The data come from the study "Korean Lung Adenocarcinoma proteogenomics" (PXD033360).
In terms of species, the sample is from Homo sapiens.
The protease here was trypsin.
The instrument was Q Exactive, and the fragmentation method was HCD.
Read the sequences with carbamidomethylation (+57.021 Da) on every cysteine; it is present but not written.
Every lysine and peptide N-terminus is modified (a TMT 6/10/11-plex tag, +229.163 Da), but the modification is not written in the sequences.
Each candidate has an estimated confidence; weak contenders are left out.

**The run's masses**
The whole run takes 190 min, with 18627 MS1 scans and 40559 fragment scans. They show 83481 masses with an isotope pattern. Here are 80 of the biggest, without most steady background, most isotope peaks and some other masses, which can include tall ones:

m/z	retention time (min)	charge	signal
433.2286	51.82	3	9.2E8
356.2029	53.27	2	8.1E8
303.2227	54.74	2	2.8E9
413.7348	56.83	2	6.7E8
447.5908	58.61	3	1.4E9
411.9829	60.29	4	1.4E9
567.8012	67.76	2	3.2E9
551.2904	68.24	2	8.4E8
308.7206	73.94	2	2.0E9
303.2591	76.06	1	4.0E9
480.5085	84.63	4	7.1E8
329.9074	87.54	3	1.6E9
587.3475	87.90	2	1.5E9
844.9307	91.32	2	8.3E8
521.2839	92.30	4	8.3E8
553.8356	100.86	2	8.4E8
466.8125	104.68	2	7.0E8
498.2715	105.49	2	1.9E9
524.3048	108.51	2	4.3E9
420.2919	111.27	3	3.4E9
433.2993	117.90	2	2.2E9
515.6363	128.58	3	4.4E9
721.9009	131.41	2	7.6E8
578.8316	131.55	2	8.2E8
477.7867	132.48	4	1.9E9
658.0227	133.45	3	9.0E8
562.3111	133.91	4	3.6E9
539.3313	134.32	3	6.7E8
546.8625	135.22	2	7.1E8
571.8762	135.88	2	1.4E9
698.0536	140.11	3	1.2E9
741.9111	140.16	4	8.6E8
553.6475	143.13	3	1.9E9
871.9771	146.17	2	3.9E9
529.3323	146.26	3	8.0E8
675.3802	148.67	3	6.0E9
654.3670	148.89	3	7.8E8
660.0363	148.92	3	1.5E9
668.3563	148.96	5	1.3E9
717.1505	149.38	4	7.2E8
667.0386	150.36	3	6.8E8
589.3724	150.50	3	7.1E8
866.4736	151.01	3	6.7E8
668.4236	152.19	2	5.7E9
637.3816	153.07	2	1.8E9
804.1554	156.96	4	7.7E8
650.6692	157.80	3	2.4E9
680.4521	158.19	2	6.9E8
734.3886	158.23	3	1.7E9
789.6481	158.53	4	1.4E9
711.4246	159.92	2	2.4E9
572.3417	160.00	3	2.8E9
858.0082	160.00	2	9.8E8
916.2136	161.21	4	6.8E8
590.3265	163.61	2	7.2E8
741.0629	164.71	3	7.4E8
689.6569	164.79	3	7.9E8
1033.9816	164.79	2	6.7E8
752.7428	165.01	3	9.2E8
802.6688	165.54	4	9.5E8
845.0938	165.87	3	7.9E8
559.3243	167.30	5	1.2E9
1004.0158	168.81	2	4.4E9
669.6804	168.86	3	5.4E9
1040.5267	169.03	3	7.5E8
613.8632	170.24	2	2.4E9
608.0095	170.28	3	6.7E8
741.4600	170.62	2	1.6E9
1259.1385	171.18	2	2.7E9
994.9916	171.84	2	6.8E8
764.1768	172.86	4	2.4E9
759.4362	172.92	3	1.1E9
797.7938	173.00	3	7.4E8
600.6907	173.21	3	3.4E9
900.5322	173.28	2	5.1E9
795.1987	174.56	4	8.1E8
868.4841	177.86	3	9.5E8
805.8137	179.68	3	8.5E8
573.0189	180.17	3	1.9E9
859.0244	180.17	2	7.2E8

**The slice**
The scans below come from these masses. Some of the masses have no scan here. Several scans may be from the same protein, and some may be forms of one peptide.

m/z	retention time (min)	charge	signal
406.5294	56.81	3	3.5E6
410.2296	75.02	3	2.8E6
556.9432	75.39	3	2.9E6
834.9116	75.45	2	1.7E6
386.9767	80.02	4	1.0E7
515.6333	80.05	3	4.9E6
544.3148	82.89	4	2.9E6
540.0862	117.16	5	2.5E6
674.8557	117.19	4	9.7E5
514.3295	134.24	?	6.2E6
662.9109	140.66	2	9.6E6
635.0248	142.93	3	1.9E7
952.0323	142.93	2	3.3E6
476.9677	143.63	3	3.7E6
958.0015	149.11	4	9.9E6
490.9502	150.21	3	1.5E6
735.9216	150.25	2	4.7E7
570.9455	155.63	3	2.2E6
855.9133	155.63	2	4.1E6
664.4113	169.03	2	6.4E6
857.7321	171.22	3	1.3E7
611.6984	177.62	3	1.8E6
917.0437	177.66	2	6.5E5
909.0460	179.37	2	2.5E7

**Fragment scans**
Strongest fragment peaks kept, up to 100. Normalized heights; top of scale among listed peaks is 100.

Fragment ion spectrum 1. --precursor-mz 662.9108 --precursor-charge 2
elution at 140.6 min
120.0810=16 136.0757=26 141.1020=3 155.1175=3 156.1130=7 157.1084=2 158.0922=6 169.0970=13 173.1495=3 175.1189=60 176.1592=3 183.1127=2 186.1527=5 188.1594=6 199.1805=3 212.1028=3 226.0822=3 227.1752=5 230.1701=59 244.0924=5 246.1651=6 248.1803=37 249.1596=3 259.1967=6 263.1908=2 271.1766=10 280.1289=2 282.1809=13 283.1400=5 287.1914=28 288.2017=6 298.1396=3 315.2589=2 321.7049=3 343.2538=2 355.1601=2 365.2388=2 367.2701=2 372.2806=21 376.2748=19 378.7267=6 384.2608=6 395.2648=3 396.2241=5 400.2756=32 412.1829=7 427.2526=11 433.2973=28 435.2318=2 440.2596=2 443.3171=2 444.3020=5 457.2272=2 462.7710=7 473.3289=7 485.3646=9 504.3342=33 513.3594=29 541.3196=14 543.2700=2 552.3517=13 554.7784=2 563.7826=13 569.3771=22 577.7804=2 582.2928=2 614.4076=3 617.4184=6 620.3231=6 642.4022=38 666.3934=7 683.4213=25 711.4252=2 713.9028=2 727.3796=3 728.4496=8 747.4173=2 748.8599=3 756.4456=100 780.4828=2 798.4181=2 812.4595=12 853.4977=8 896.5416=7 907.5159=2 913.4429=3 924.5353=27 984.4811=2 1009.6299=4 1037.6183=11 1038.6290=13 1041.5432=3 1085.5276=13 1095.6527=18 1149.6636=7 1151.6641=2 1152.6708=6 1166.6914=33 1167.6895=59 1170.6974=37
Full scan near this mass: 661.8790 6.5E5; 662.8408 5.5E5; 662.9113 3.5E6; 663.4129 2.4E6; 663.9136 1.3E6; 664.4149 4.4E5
Potential peptides: {"GLIENPALLR": "99%"}
Protein: NADH dehydrogenase [ubiquinone] 1 beta subcomplex subunit 4 (NDUFB4, O95168)
Explained peaks:
175.1189,y1
288.2017,y2
569.3771,y5
683.4213,y6
812.4595,y7
1038.6290,y9
287.1914,b1
400.2756,b2
513.3594,b3
642.4022,b4
756.4456,b5
853.4977,b6
924.5353,b7
1037.6183,b8
157.1084,y1-H2O
158.0922,y1-NH3
271.1766,y2-NH3
384.2608,y3-NH3
552.3517,y5-NH3
666.3934,y6-NH3
907.5159,b7-NH3
259.1967,a1
372.2806,a2
485.3646,a3
614.4076,a4
728.4496,a5
896.5416,a7
1009.6299,a8
141.1020,int PA-CO
169.0970,int PA
199.1805,int LI-CO
212.1028,int NP
226.0822,int EN-H2O
227.1752,int LI
244.0924,int EN
282.1809,int PAL
283.1400,int NPA
395.2648,int PALL
396.2241,int NPAL
412.1829,int ENPA
230.1701,cleaved tag

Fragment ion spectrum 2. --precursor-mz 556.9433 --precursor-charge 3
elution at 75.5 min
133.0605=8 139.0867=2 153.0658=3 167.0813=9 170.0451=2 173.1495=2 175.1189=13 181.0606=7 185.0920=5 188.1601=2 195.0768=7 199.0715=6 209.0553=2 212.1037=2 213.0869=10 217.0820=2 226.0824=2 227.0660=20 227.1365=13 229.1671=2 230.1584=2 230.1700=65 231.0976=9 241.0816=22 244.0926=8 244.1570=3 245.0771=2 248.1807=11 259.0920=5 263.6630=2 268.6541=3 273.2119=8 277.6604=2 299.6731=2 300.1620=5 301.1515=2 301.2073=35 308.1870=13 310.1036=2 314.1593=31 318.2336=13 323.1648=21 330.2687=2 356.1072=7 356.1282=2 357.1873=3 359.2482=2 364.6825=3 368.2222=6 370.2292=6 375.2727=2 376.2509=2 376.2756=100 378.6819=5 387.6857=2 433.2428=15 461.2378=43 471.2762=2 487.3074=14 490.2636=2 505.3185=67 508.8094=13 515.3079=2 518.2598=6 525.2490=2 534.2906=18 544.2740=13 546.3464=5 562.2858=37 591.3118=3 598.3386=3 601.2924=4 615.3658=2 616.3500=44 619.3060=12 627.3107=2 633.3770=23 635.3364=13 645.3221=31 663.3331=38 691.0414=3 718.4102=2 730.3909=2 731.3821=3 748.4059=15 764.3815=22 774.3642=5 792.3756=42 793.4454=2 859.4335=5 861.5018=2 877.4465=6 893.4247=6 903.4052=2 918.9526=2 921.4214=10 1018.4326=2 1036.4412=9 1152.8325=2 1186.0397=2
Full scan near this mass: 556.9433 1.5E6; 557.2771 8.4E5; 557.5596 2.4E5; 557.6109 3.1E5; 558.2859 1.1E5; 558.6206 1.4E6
Potential peptides: {"ACTTEEDQEK": "99%"}
Protein: GMP synthase [glutamine-hydrolyzing] (GMPS, P49915)
Explained peaks:
376.2756,y1
505.3185,y2
633.3770,y3
748.4059,y4
877.4465,y5
301.2073,b1
461.2378,b2
562.2858,b3
663.3331,b4
792.3756,b5
921.4214,b6
1036.4412,b7
359.2482,y1-NH3
487.3074,y2-H2O
244.1570,y2-H2O++
615.3658,y3-H2O
616.3500,y3-NH3
308.1870,y3-H2O++
730.3909,y4-H2O
731.3821,y4-NH3
859.4335,y5-H2O
544.2740,b3-H2O
645.3221,b4-H2O
774.3642,b5-H2O
903.4052,b6-H2O
1018.4326,b7-H2O
273.2119,a1
433.2428,a2
534.2906,a3
635.3364,a4
764.3815,a5
893.4247,a6
213.0869,int TE-H2O
217.0820,int ED-CO
227.0660,int ED-H2O
231.0976,int TE
241.0816,int EE-H2O
244.0926,int DQ
245.0771,int ED
259.0920,int EE
230.1700,cleaved tag

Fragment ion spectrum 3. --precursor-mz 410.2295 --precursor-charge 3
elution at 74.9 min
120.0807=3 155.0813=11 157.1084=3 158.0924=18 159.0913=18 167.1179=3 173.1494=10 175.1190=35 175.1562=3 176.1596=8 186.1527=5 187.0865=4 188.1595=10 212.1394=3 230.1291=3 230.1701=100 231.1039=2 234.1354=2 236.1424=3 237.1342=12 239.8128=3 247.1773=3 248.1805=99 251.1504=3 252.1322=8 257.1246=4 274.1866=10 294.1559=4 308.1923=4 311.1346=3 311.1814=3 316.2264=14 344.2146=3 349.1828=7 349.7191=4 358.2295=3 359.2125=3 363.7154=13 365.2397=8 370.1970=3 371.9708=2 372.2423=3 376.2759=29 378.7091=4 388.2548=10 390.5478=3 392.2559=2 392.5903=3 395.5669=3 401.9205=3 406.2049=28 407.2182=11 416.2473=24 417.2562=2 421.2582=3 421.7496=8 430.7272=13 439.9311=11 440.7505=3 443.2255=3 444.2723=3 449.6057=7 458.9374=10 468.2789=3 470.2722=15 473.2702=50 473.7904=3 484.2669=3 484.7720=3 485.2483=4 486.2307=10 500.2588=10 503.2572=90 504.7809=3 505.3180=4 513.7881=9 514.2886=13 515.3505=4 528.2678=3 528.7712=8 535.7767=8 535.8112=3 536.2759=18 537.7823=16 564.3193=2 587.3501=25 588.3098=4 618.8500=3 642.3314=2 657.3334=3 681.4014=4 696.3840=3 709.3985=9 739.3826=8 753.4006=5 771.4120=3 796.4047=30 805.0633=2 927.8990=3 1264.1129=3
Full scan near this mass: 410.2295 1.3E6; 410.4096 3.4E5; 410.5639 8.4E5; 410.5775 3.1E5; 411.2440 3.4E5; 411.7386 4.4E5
Potential peptides: {"WGPRPGSSR": "99%"}
Protein: Protein PRRC2A (PRRC2A, P48634)
Explained peaks:
175.1190,y1
349.1828,y3
406.2049,y4
503.2572,y5
252.1322,y5++
378.7091,y7++
407.2182,y8++
416.2473,b1
473.2702,b2
363.7154,b4++
440.7505,b6++
484.2669,b7++
157.1084,y1-H2O
158.0924,y1-NH3
485.2483,y5-H2O
486.2307,y5-NH3
642.3314,y6-NH3
739.3826,y7-NH3
370.1970,y7-NH3++
796.4047,y8-NH3
709.3985,b4-NH3
388.2548,a1
311.1814,int GPR
159.0913,W immonium
230.1701,cleaved tag
484.7720,b7++ M+1

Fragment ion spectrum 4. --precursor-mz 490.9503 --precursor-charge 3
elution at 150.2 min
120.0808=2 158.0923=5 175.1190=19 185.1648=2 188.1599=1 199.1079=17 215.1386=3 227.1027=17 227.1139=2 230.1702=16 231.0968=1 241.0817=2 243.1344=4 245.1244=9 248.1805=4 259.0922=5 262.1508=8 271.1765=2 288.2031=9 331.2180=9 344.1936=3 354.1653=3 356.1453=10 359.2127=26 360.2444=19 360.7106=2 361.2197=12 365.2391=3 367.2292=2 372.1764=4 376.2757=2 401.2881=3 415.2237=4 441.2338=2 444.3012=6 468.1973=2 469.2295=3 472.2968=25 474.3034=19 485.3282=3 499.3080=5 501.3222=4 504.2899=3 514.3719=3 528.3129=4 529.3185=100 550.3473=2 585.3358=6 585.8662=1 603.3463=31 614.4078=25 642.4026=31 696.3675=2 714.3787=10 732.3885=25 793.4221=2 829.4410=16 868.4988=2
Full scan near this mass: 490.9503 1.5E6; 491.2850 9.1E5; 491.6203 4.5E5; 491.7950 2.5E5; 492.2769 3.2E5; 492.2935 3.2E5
Potential peptides: {"ELGLPEELVSR": "99%"}
Protein: GMP synthase [glutamine-hydrolyzing] (GMPS, P49915)
Explained peaks:
175.1190,y1
262.1508,y2
361.2197,y3
474.3034,y4
603.3463,y5
732.3885,y6
829.4410,y7
415.2237,y7++
359.2127,b1
472.2968,b2
529.3185,b3
642.4026,b4
868.4988,b6
158.0923,y1-NH3
245.1244,y2-NH3
344.1936,y3-NH3
585.3358,y5-H2O
714.3787,y6-H2O
331.2180,a1
444.3012,a2
501.3222,a3
614.4078,a4
199.1079,int PE-CO
215.1386,int EL-CO
227.1027,int PE
231.0968,int EE-CO
241.0817,int EE-H2O
243.1344,int EL
259.0922,int EE
354.1653,int EEL-H2O
356.1453,int PEE
372.1764,int EEL
469.2295,int LPEE
230.1702,cleaved tag

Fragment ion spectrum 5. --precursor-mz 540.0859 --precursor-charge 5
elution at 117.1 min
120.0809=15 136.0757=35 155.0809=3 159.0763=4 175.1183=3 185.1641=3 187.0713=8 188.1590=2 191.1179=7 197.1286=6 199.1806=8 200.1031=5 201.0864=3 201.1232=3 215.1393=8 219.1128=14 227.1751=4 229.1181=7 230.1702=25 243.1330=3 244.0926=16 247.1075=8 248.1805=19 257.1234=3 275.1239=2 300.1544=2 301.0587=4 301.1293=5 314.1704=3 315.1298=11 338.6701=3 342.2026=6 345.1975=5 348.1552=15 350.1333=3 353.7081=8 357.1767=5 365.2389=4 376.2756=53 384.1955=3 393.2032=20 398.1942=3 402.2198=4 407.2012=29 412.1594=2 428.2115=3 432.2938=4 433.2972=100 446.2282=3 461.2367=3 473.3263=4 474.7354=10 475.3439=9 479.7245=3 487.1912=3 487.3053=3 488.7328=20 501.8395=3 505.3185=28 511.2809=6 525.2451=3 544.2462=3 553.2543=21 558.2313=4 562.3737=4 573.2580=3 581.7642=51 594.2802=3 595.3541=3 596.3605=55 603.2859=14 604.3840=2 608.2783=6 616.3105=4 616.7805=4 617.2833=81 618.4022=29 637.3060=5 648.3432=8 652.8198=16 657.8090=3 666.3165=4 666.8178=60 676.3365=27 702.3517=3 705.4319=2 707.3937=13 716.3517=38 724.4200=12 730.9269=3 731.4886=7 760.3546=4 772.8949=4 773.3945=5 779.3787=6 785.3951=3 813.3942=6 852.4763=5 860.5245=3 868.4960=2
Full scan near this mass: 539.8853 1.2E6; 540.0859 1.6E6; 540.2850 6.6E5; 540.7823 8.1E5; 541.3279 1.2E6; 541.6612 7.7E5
Potential peptides: {"DGHHHYEGAVVILDAGAQYGK picked at isotope +1": "99%"}
Protein: GMP synthase [glutamine-hydrolyzing] (GMPS, P49915)
Explained peaks:
376.2756,y1
433.2972,y2
596.3605,y3
724.4200,y4
852.4763,y6
345.1975,b1
402.2198,b2
676.3365,b4
338.6701,b4++
813.3942,b5
407.2012,b5++
488.7328,b6++
553.2543,b7++
581.7642,b8++
617.2833,b9++
666.8178,b10++
716.3517,b11++
772.8949,b12++
707.3937,y4-NH3
398.1942,b5-H2O++
479.7245,b6-H2O++
544.2462,b7-H2O++
608.2783,b9-H2O++
657.8090,b10-H2O++
511.2809,a3
648.3432,a4
785.3951,a5
159.0763,int EG-CO
187.0713,int EG
199.1806,int IL-CO
200.1031,int AQ
201.1232,int LD-CO
227.1751,int IL
229.1181,int LD
244.0926,int DAG
257.1234,int GAQ
275.1239,int HH
300.1544,int LDA
301.1293,int HY
315.1298,int DAGA
342.2026,int ILD
350.1333,int YEG
357.1767,int EGAV
487.1912,int HYEG
136.0757,Y immonium
230.1702,cleaved tag
773.3945,b12++ M+1

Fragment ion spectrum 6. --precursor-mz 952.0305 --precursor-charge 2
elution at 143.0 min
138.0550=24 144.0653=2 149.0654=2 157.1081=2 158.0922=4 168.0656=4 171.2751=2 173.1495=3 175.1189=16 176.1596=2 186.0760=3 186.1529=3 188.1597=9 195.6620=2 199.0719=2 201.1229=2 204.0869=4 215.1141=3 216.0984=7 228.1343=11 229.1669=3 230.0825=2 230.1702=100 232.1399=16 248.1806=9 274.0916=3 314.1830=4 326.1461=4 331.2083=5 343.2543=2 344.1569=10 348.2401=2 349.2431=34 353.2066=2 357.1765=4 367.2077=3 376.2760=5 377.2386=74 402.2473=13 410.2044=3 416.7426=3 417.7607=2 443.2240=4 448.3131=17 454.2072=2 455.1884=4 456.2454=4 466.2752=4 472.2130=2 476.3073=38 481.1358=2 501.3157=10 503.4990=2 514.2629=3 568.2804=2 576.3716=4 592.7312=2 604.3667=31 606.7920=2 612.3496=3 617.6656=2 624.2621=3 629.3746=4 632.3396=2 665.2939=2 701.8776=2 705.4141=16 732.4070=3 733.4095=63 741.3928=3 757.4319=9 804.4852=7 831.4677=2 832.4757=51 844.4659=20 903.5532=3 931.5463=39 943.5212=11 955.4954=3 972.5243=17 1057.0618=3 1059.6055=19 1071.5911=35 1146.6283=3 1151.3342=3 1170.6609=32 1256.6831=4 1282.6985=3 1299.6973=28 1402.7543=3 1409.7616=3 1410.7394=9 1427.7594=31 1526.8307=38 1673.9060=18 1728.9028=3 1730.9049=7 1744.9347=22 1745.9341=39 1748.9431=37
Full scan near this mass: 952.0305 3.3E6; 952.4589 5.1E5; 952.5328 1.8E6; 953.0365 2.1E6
Potential peptides: {"FVQEVVQSQQVAVGR": "99%"}
Protein: Rho guanine nucleotide exchange factor 1 (ARHGEF1, Q92888)
Explained peaks:
175.1189,y1
232.1399,y2
331.2083,y3
402.2473,y4
501.3157,y5
629.3746,y6
757.4319,y7
844.4659,y8
972.5243,y9
1071.5911,y10
1170.6609,y11
1299.6973,y12
1427.7594,y13
1526.8307,y14
377.2386,b1
476.3073,b2
604.3667,b3
733.4095,b4
832.4757,b5
931.5463,b6
1059.6055,b7
1146.6283,b8
1402.7543,b10
157.1081,y1-H2O
158.0922,y1-NH3
215.1141,y2-NH3
314.1830,y3-NH3
612.3496,y6-NH3
955.4954,y9-NH3
1409.7616,y13-H2O
1410.7394,y13-NH3
1256.6831,b9-H2O
349.2431,a1
448.3131,a2
576.3716,a3
705.4141,a4
804.4852,a5
903.5532,a6
943.5212,precursor-NH3++
216.0984,int QS
228.1343,int VQ
326.1461,int QSQ-H2O
344.1569,int QSQ
357.1765,int VQE
443.2240,int VQSQ
456.2454,int VQEV
472.2130,int QSQQ
230.1702,cleaved tag

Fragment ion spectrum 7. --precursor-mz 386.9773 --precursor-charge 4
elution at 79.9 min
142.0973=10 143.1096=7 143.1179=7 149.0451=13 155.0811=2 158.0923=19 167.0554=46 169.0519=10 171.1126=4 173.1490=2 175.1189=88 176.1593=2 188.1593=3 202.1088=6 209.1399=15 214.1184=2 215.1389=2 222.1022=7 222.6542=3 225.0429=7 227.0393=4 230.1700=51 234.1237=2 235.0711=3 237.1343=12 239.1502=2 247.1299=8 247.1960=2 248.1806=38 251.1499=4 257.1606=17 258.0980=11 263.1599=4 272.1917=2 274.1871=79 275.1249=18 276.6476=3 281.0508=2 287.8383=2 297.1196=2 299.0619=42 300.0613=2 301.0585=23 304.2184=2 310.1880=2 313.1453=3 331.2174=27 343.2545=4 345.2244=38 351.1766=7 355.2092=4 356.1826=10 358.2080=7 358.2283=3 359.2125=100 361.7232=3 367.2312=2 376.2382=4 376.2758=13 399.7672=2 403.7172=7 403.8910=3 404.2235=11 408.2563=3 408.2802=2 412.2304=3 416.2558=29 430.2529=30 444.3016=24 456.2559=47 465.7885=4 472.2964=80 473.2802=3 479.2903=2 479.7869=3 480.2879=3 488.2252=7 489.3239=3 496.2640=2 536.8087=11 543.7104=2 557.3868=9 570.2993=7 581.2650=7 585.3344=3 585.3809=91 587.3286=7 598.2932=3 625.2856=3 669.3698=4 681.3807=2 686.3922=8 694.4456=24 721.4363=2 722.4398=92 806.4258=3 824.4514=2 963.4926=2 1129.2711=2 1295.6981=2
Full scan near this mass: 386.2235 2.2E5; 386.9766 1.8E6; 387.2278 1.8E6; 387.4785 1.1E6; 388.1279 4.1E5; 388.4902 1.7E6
Potential peptides: {"EILHHVNQAVR": "99%"}
Protein: Rho guanine nucleotide exchange factor 1 (ARHGEF1, Q92888)
Explained peaks:
175.1189,y1
274.1871,y2
345.2244,y3
473.2802,y4
587.3286,y5
686.3922,y6
412.2304,y7++
359.2125,b1
472.2964,b2
585.3809,b3
722.4398,b4
361.7232,b4++
430.2529,b5++
479.7869,b6++
536.8087,b7++
358.2080,b7+++
158.0923,y1-NH3
257.1606,y2-NH3
456.2559,y4-NH3
570.2993,y5-NH3
669.3698,y6-NH3
806.4258,y7-NH3
403.7172,y7-NH3++
585.3344,y10-NH3++
331.2174,a1
444.3016,a2
557.3868,a3
694.4456,a4
143.1179,int AV-CO
171.1126,int AV
209.1399,int HV-CO
214.1184,int VN
237.1343,int HV
247.1299,int HH-CO
251.1499,int LH
275.1249,int HH
351.1766,int HVN
230.1700,cleaved tag

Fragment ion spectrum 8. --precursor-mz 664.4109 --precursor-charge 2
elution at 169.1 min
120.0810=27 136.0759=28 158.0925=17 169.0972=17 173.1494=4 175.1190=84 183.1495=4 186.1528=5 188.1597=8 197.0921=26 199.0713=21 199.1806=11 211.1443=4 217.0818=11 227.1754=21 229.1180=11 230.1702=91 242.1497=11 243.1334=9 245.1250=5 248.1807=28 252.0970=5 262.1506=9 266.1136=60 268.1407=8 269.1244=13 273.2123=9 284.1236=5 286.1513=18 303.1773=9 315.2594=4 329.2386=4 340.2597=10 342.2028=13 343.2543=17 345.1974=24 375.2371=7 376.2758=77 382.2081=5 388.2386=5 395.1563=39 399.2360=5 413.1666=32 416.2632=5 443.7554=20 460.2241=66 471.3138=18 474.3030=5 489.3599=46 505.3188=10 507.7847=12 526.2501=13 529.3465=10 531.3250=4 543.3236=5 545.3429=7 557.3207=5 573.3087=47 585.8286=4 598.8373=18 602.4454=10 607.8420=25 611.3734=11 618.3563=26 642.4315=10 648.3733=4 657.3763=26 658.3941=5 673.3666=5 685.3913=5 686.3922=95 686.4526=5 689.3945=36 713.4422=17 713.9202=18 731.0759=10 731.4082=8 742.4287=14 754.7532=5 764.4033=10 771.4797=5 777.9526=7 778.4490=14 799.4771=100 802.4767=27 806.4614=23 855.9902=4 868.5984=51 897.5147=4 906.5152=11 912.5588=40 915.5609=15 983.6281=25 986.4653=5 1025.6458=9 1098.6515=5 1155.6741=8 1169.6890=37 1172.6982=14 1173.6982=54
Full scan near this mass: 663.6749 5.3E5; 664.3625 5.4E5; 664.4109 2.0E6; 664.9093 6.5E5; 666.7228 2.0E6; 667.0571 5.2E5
Potential peptides: {"DDLLLLLQR": "99%"}
Protein: Rho guanine nucleotide exchange factor 1 (ARHGEF1, Q92888)
Explained peaks:
175.1190,y1
303.1773,y2
416.2632,y3
529.3465,y4
642.4315,y5
868.5984,y7
983.6281,y8
345.1974,b1
460.2241,b2
573.3087,b3
686.3922,b4
799.4771,b5
912.5588,b6
1025.6458,b7
158.0925,y1-NH3
286.1513,y2-NH3
399.2360,y3-NH3
658.3941,a4
771.4797,a5
340.2597,int LLL
342.2028,int DLL
230.1702,cleaved tag

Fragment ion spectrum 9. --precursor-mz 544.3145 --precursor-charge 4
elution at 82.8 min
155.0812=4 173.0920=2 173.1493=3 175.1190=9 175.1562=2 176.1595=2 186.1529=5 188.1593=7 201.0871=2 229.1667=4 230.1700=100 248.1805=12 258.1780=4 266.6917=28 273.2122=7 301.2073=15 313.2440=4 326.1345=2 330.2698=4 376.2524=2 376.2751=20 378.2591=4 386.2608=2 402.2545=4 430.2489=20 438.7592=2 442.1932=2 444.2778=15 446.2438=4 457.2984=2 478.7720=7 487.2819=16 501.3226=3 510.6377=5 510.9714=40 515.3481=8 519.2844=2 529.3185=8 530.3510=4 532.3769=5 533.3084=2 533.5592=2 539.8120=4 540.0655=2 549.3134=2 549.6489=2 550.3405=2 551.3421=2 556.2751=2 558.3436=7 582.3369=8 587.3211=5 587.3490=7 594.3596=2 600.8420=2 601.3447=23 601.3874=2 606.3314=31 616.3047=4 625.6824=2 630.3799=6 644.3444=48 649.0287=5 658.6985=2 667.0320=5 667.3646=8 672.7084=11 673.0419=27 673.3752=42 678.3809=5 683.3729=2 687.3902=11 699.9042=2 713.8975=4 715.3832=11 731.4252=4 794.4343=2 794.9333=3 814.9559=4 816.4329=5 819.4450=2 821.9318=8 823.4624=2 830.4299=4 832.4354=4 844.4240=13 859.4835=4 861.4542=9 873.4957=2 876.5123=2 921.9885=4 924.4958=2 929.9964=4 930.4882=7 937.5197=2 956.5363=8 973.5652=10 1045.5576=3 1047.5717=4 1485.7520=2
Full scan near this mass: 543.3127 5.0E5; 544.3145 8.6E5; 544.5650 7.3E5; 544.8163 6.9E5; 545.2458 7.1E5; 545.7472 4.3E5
Potential peptides: {"AEVDAEKPGATDRK": "99%"}
Protein: Rho guanine nucleotide exchange factor 1 (ARHGEF1, Q92888)
Explained peaks:
376.2751,y1
532.3769,y2
266.6917,y2++
876.5123,y6
438.7592,y6++
973.5652,y7
487.2819,y7++
444.2778,y8+++
510.9714,y10+++
823.4624,y11++
549.3134,y11+++
582.3369,y12+++
937.5197,y13++
301.2073,b1
430.2489,b2
529.3185,b3
644.3444,b4
715.3832,b5
844.4240,b6
601.3447,b7++
678.3809,b9++
713.8975,b10++
821.9318,b12++
515.3481,y2-NH3
258.1780,y2-NH3++
630.3799,y3-NH3
731.4252,y4-NH3
859.4835,y6-NH3
956.5363,y7-NH3
478.7720,y7-NH3++
814.9559,y11-NH3++
273.2122,a1
402.2545,a2
501.3226,a3
687.3902,a5
816.4329,a6
539.8120,precursor-H2O++++
155.0812,int PG
173.0920,int AT
201.0871,int AE
442.1932,int PGATD
558.3436,int AEK
673.3752,int DAEK
230.1700,cleaved tag
540.0655,precursor-H2O++++ M+1
549.6489,y11+++ M+1

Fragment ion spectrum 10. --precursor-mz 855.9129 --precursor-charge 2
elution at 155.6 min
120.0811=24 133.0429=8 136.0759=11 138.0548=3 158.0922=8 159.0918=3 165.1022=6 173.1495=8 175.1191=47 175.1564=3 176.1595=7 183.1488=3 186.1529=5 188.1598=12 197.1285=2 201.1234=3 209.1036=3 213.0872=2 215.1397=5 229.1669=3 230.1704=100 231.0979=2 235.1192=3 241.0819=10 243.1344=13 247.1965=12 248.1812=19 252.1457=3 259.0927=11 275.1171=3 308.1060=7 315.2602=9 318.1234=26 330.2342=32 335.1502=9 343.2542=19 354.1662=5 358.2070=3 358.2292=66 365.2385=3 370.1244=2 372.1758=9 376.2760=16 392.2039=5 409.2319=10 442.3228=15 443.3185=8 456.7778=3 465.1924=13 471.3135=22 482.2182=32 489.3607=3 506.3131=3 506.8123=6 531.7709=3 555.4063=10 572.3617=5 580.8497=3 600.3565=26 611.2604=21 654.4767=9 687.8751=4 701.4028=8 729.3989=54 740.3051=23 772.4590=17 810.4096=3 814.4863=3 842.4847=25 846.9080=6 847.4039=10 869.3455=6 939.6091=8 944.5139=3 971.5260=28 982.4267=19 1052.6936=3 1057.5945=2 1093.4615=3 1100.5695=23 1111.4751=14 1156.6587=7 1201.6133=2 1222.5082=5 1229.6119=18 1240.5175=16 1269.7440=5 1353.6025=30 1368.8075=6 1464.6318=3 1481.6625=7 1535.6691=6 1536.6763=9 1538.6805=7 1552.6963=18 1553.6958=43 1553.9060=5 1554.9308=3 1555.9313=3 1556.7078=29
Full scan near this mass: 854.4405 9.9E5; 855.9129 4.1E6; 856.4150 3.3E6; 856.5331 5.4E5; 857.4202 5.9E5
Potential peptides: {"QLEELEEEFCR": "99%"}
Protein: Rho guanine nucleotide exchange factor 1 (ARHGEF1, Q92888)
Explained peaks:
175.1191,y1
335.1502,y2
482.2182,y3
611.2604,y4
740.3051,y5
869.3455,y6
982.4267,y7
1111.4751,y8
1240.5175,y9
1353.6025,y10
358.2292,b1
471.3135,b2
600.3565,b3
729.3989,b4
842.4847,b5
971.5260,b6
1100.5695,b7
1229.6119,b8
158.0922,y1-NH3
318.1234,y2-NH3
465.1924,y3-NH3
1093.4615,y8-H2O
1222.5082,y9-H2O
330.2342,a1
443.3185,a2
572.3617,a3
701.4028,a4
814.4863,a5
1201.6133,a8
846.9080,precursor-H2O++
847.4039,precursor-NH3++
215.1397,int LE-CO
231.0979,int EE-CO
241.0819,int EE-H2O
243.1344,int LE
259.0927,int EE
308.1060,int FC
354.1662,int LEE-H2O
372.1758,int LEE
120.0811,F immonium
133.0429,C(cam) immonium
230.1704,cleaved tag
Another precursor seems to contribute: LVLVLGDLHIPHR/2 at m/z 856.03, with y3 409.2319, b2 442.3228, b3 555.4063, b4 654.4767, y6 772.4590, b7 939.6091, y8 944.5139, b8 1052.6936, y9 1057.5945, y10 1156.6587, y11 1269.7440, y12 1368.8075

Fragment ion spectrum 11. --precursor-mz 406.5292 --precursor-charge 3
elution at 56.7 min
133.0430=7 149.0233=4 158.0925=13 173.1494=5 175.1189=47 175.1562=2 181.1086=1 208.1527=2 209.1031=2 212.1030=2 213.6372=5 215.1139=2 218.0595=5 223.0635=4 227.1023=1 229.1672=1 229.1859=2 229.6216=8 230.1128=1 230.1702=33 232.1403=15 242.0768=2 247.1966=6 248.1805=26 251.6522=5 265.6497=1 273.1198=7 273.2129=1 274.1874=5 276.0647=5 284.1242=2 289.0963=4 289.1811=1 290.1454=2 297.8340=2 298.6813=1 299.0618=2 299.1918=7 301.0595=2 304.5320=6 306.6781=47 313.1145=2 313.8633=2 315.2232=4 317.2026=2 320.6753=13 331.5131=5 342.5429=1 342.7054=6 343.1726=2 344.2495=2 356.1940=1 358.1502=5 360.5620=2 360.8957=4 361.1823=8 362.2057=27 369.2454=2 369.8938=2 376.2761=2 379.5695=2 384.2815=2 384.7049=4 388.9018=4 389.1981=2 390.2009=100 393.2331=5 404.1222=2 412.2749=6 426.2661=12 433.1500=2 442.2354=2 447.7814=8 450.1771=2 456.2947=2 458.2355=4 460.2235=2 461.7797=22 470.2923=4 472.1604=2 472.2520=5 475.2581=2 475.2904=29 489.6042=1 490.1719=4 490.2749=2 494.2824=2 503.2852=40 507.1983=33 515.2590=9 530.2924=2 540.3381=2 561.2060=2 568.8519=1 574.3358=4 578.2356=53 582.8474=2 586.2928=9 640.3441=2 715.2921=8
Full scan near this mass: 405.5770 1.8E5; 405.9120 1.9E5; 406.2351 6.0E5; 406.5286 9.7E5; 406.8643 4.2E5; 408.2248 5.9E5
Potential peptides: {"CIHAGCDR": "99%"}
Protein: A disintegrin and metalloproteinase with thrombospondin motifs 4 (ADAMTS4, O75173)
Explained peaks:
175.1189,y1
290.1454,y2
450.1771,y3
507.1983,y4
578.2356,y5
715.2921,y6
358.1502,y6++
390.2009,b1
503.2852,b2
640.3441,b3
320.6753,b3++
356.1940,b4++
384.7049,b5++
158.0925,y1-NH3
273.1198,y2-NH3
433.1500,y3-NH3
490.1719,y4-NH3
561.2060,y5-NH3
362.2057,a1
475.2904,a2
181.1086,int HA-CO
209.1031,int HA
218.0595,int GC
276.0647,int CD
289.0963,int AGC
404.1222,int AGCD
133.0430,C(cam) immonium
230.1702,cleaved tag

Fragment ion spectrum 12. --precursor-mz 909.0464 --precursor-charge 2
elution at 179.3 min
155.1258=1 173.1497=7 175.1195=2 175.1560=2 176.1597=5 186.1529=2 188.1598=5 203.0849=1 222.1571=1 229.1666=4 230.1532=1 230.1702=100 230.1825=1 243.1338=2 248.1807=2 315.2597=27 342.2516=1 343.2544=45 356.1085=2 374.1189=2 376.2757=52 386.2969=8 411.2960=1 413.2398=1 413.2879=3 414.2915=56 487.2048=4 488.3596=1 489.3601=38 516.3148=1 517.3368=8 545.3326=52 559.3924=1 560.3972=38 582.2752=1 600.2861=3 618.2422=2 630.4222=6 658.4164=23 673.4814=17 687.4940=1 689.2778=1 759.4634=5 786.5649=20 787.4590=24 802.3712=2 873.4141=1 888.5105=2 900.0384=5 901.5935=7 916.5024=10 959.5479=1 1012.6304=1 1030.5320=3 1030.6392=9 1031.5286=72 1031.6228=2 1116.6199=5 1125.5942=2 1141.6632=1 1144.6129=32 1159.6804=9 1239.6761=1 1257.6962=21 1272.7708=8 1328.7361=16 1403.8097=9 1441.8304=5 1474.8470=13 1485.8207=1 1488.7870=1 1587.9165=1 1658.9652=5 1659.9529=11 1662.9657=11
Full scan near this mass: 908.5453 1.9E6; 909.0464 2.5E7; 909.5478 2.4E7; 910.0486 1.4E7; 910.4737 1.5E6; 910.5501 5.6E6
Potential peptides: {"LAMLEEDLLALK": "99%"}
Protein: 3-hydroxyisobutyryl-CoA hydrolase, mitochondrial (HIBCH, Q6NVY1)
Explained peaks:
376.2757,y1
489.3601,y2
560.3972,y3
673.4814,y4
786.5649,y5
901.5935,y6
1030.6392,y7
1159.6804,y8
1272.7708,y9
1403.8097,y10
1474.8470,y11
343.2544,b1
414.2915,b2
545.3326,b3
658.4164,b4
787.4590,b5
916.5024,b6
1031.5286,b7
1144.6129,b8
1257.6962,b9
1328.7361,b10
1441.8304,b11
1012.6304,y7-H2O
1141.6632,y8-H2O
1239.6761,b9-H2O
315.2597,a1
386.2969,a2
517.3368,a3
630.4222,a4
759.4634,a5
888.5105,a6
1116.6199,a8
900.0384,precursor-H2O++
203.0849,int AM
243.1338,int LE
356.1085,int EED-H2O
374.1189,int EED
411.2960,int LLAL
413.2398,int DLLA
487.2048,int LEED
230.1702,cleaved tag

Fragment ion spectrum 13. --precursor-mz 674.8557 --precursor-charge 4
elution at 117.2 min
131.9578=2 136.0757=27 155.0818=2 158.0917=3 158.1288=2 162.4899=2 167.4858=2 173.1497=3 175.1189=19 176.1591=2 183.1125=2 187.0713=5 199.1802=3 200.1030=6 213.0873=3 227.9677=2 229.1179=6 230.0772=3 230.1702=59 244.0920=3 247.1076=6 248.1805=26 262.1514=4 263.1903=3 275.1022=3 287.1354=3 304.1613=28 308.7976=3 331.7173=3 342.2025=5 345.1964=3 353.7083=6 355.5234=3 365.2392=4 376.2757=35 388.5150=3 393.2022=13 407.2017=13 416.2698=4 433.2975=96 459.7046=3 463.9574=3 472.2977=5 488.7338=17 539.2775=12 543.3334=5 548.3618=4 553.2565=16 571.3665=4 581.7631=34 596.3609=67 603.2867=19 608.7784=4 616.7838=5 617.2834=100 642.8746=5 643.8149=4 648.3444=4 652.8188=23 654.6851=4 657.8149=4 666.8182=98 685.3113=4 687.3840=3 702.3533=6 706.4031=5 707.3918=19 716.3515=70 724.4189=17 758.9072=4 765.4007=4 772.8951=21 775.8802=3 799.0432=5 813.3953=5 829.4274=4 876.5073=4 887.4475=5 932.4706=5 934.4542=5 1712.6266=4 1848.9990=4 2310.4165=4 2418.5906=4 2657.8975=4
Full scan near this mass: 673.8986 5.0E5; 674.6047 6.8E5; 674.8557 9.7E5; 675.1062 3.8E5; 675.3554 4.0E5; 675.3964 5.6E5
Potential peptides: {"DGHHHYEGAVVILDAGAQYGK picked at isotope +1": "99%"}
Protein: GMP synthase [glutamine-hydrolyzing] (GMPS, P49915)
Explained peaks:
376.2757,y1
433.2975,y2
596.3609,y3
724.4189,y4
765.4007,y19+++
345.1964,b1
539.2775,b3
813.3953,b5
407.2017,b5++
488.7338,b6++
553.2565,b7++
581.7631,b8++
617.2834,b9++
666.8182,b10++
716.3515,b11++
772.8951,b12++
416.2698,y2-NH3
707.3918,y4-NH3
657.8149,b10-H2O++
187.0713,int EG
200.1030,int AQ
229.1179,int LD
244.0920,int DAG
342.2025,int ILD
136.0757,Y immonium
230.1702,cleaved tag

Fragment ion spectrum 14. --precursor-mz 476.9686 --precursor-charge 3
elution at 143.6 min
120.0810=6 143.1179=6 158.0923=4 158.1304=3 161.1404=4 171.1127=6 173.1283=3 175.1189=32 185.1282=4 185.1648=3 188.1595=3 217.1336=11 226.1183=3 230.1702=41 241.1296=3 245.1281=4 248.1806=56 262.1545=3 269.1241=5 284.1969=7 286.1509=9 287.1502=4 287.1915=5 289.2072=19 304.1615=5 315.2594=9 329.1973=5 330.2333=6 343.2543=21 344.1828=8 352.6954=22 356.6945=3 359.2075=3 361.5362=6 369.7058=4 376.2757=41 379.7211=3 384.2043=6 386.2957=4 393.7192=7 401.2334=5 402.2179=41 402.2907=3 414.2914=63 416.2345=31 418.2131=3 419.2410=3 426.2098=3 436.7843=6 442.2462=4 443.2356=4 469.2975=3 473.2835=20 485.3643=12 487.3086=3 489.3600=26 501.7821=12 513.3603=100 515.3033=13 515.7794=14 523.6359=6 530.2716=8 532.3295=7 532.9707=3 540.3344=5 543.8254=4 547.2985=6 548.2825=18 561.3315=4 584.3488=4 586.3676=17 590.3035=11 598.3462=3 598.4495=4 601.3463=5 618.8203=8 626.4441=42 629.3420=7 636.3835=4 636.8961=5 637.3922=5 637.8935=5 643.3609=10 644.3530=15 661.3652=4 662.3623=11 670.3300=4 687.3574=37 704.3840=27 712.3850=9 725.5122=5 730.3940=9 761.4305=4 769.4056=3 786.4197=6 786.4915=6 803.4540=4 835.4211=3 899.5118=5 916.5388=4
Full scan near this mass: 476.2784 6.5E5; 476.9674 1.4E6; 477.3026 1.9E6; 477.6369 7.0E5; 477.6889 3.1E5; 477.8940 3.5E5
Potential peptides: {"LAVLVPFRER": "99%"}
Protein: Beta-1,4-galactosyltransferase 7 (B4GALT7, Q9UBV7)
Explained peaks:
175.1189,y1
304.1615,y2
704.3840,y5
352.6954,y5++
803.4540,y6
916.5388,y7
543.8254,y9++
343.2543,b1
414.2914,b2
513.3603,b3
626.4441,b4
725.5122,b5
158.0923,y1-NH3
286.1509,y2-H2O
443.2356,y3-NH3
590.3035,y4-NH3
687.3574,y5-NH3
344.1828,y5-NH3++
786.4197,y6-NH3
393.7192,y6-NH3++
899.5118,y7-NH3
315.2594,a1
386.2957,a2
485.3643,a3
598.4495,a4
143.1179,int AV-CO
171.1127,int AV
217.1336,int PF-CO
245.1281,int PF
284.1969,int AVL
530.2716,int PFRE
120.0810,F immonium
230.1702,cleaved tag

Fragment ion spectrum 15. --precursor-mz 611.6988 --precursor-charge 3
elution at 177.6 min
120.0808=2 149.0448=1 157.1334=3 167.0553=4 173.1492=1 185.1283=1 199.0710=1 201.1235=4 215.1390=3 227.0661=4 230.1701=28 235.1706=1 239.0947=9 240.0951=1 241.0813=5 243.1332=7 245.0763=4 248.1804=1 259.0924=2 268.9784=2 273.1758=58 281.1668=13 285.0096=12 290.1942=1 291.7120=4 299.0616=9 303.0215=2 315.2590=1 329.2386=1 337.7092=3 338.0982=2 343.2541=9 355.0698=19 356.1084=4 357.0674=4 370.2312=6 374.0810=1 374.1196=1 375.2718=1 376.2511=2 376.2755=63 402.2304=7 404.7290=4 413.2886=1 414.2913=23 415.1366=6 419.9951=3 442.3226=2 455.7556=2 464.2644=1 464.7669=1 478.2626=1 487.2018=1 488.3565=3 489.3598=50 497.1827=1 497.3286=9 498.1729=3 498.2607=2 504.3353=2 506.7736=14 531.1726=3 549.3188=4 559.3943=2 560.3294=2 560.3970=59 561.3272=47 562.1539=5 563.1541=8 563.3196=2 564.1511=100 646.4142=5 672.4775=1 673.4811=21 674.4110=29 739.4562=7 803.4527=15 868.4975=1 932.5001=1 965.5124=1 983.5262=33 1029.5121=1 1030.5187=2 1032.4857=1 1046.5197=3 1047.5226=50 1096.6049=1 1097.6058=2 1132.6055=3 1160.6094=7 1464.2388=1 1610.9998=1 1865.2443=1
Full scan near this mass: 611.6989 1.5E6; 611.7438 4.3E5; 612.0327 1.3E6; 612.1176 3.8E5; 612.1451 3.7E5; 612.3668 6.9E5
Against scan 12, the neutral mass is about 16.00 Da heavier. Shared peaks include that scan's b1, b2, y1, y2, y3 and y4. Moved by the same mass: that scan's b3 to 561.3272, b4 to 674.4110, b5 to 803.4527, b6 to 932.5001, b7 to 1047.5226.
Potential peptides: {"LAM(+15.99)LEEDLLALK": "99%"}
Protein: 3-hydroxyisobutyryl-CoA hydrolase, mitochondrial (HIBCH, Q6NVY1)
Explained peaks:
376.2755,y1
489.3598,y2
560.3970,y3
673.4811,y4
343.2541,b1
414.2913,b2
561.3272,b3
674.4110,b4
803.4527,b5
932.5001,b6
1047.5226,b7
1160.6094,b8
497.3286,b3-CH4SO
739.4562,b5-CH4SO
868.4975,b6-CH4SO
983.5262,b7-CH4SO
1029.5121,b7-H2O
1096.6049,b8-CH4SO
315.2590,a1
646.4142,a4
1132.6055,a8
157.1334,int LA-CO
185.1283,int LA
215.1390,int LE-CO
227.0661,int ED-H2O
241.0813,int EE-H2O
243.1332,int LE
245.0763,int ED
259.0924,int EE
356.1084,int EED-H2O
374.1196,int EED
487.2018,int LEED
230.1701,cleaved tag
1097.6058,b8-CH4SO M+1

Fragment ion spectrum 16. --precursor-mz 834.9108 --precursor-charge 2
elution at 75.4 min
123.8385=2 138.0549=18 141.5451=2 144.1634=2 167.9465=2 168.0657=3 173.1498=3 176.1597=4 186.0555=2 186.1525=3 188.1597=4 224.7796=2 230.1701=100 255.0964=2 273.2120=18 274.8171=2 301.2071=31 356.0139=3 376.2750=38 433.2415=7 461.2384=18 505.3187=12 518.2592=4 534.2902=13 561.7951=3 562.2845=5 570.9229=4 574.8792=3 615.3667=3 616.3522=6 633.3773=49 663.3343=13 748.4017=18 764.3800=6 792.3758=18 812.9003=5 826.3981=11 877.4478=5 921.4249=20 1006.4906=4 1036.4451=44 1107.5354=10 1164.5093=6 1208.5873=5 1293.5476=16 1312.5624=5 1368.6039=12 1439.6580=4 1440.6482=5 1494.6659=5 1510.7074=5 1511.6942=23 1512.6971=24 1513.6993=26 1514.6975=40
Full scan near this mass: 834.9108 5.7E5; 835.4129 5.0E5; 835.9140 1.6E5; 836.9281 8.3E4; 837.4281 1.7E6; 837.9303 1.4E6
Same neutral mass as scan 2, in a different charge state and at about the same time. Shared peaks include scan 2's b5, b6, b7, y1, y2, y3, y4 and y5.
Potential peptides: {"ACTTEEDQEK": "99%"}
Protein: GMP synthase [glutamine-hydrolyzing] (GMPS, P49915)
Explained peaks:
376.2750,y1
505.3187,y2
633.3773,y3
748.4017,y4
877.4478,y5
1006.4906,y6
1107.5354,y7
1208.5873,y8
1368.6039,y9
301.2071,b1
461.2384,b2
562.2845,b3
663.3343,b4
792.3758,b5
921.4249,b6
1036.4451,b7
1164.5093,b8
1293.5476,b9
615.3667,y3-H2O
616.3522,y3-NH3
273.2120,a1
433.2415,a2
534.2902,a3
764.3800,a5
826.3981,precursor-NH3++
230.1701,cleaved tag

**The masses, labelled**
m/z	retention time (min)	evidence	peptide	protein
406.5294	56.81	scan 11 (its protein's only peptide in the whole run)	CIHAGCDR	ADAMTS4 (rests on one peptide)
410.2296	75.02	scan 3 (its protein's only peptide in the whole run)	WGPRPGSSR	PRRC2A (rests on one peptide)
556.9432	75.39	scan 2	ACTTEEDQEK	GMPS
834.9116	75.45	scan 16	ACTTEEDQEK	GMPS
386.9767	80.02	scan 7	EILHHVNQAVR	ARHGEF1
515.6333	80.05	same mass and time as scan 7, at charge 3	EILHHVNQAVR	ARHGEF1
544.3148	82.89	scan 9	AEVDAEKPGATDRK	ARHGEF1
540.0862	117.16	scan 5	DGHHHYEGAVVILDAGAQYGK picked at isotope +1	GMPS
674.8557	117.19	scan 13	DGHHHYEGAVVILDAGAQYGK picked at isotope +1	GMPS
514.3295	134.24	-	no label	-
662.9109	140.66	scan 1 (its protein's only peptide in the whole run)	GLIENPALLR	NDUFB4 (rests on one peptide)
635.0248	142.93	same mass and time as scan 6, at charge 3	FVQEVVQSQQVAVGR	ARHGEF1
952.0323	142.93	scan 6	FVQEVVQSQQVAVGR	ARHGEF1
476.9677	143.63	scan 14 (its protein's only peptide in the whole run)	LAVLVPFRER	B4GALT7 (rests on one peptide)
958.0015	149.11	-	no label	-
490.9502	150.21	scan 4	ELGLPEELVSR	GMPS
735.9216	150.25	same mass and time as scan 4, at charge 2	ELGLPEELVSR	GMPS
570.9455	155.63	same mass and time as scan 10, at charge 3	QLEELEEEFCR	ARHGEF1
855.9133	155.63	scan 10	QLEELEEEFCR	ARHGEF1
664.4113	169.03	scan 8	DDLLLLLQR	ARHGEF1
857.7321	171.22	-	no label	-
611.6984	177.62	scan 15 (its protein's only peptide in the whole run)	LAM(+15.99)LEEDLLALK	HIBCH (rests on one peptide)
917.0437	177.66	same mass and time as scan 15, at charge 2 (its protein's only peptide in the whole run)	LAM(+15.99)LEEDLLALK	HIBCH (rests on one peptide)
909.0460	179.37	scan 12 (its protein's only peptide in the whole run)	LAMLEEDLLALK	HIBCH (rests on one peptide)

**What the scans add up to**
- Scans 2, 4, 5, 13 and 16: 3 peptides of GMP synthase [glutamine-hydrolyzing] (GMPS, P49915). These scans cover residues 19-39, 425-435 and 488-497 of its 693 residues.
- Scans 6, 7, 8, 9 and 10: 5 peptides of Rho guanine nucleotide exchange factor 1 (ARHGEF1, Q92888). These scans cover residues 138-152, 289-302, 597-607, 672-680 and 883-893 of its 912 residues.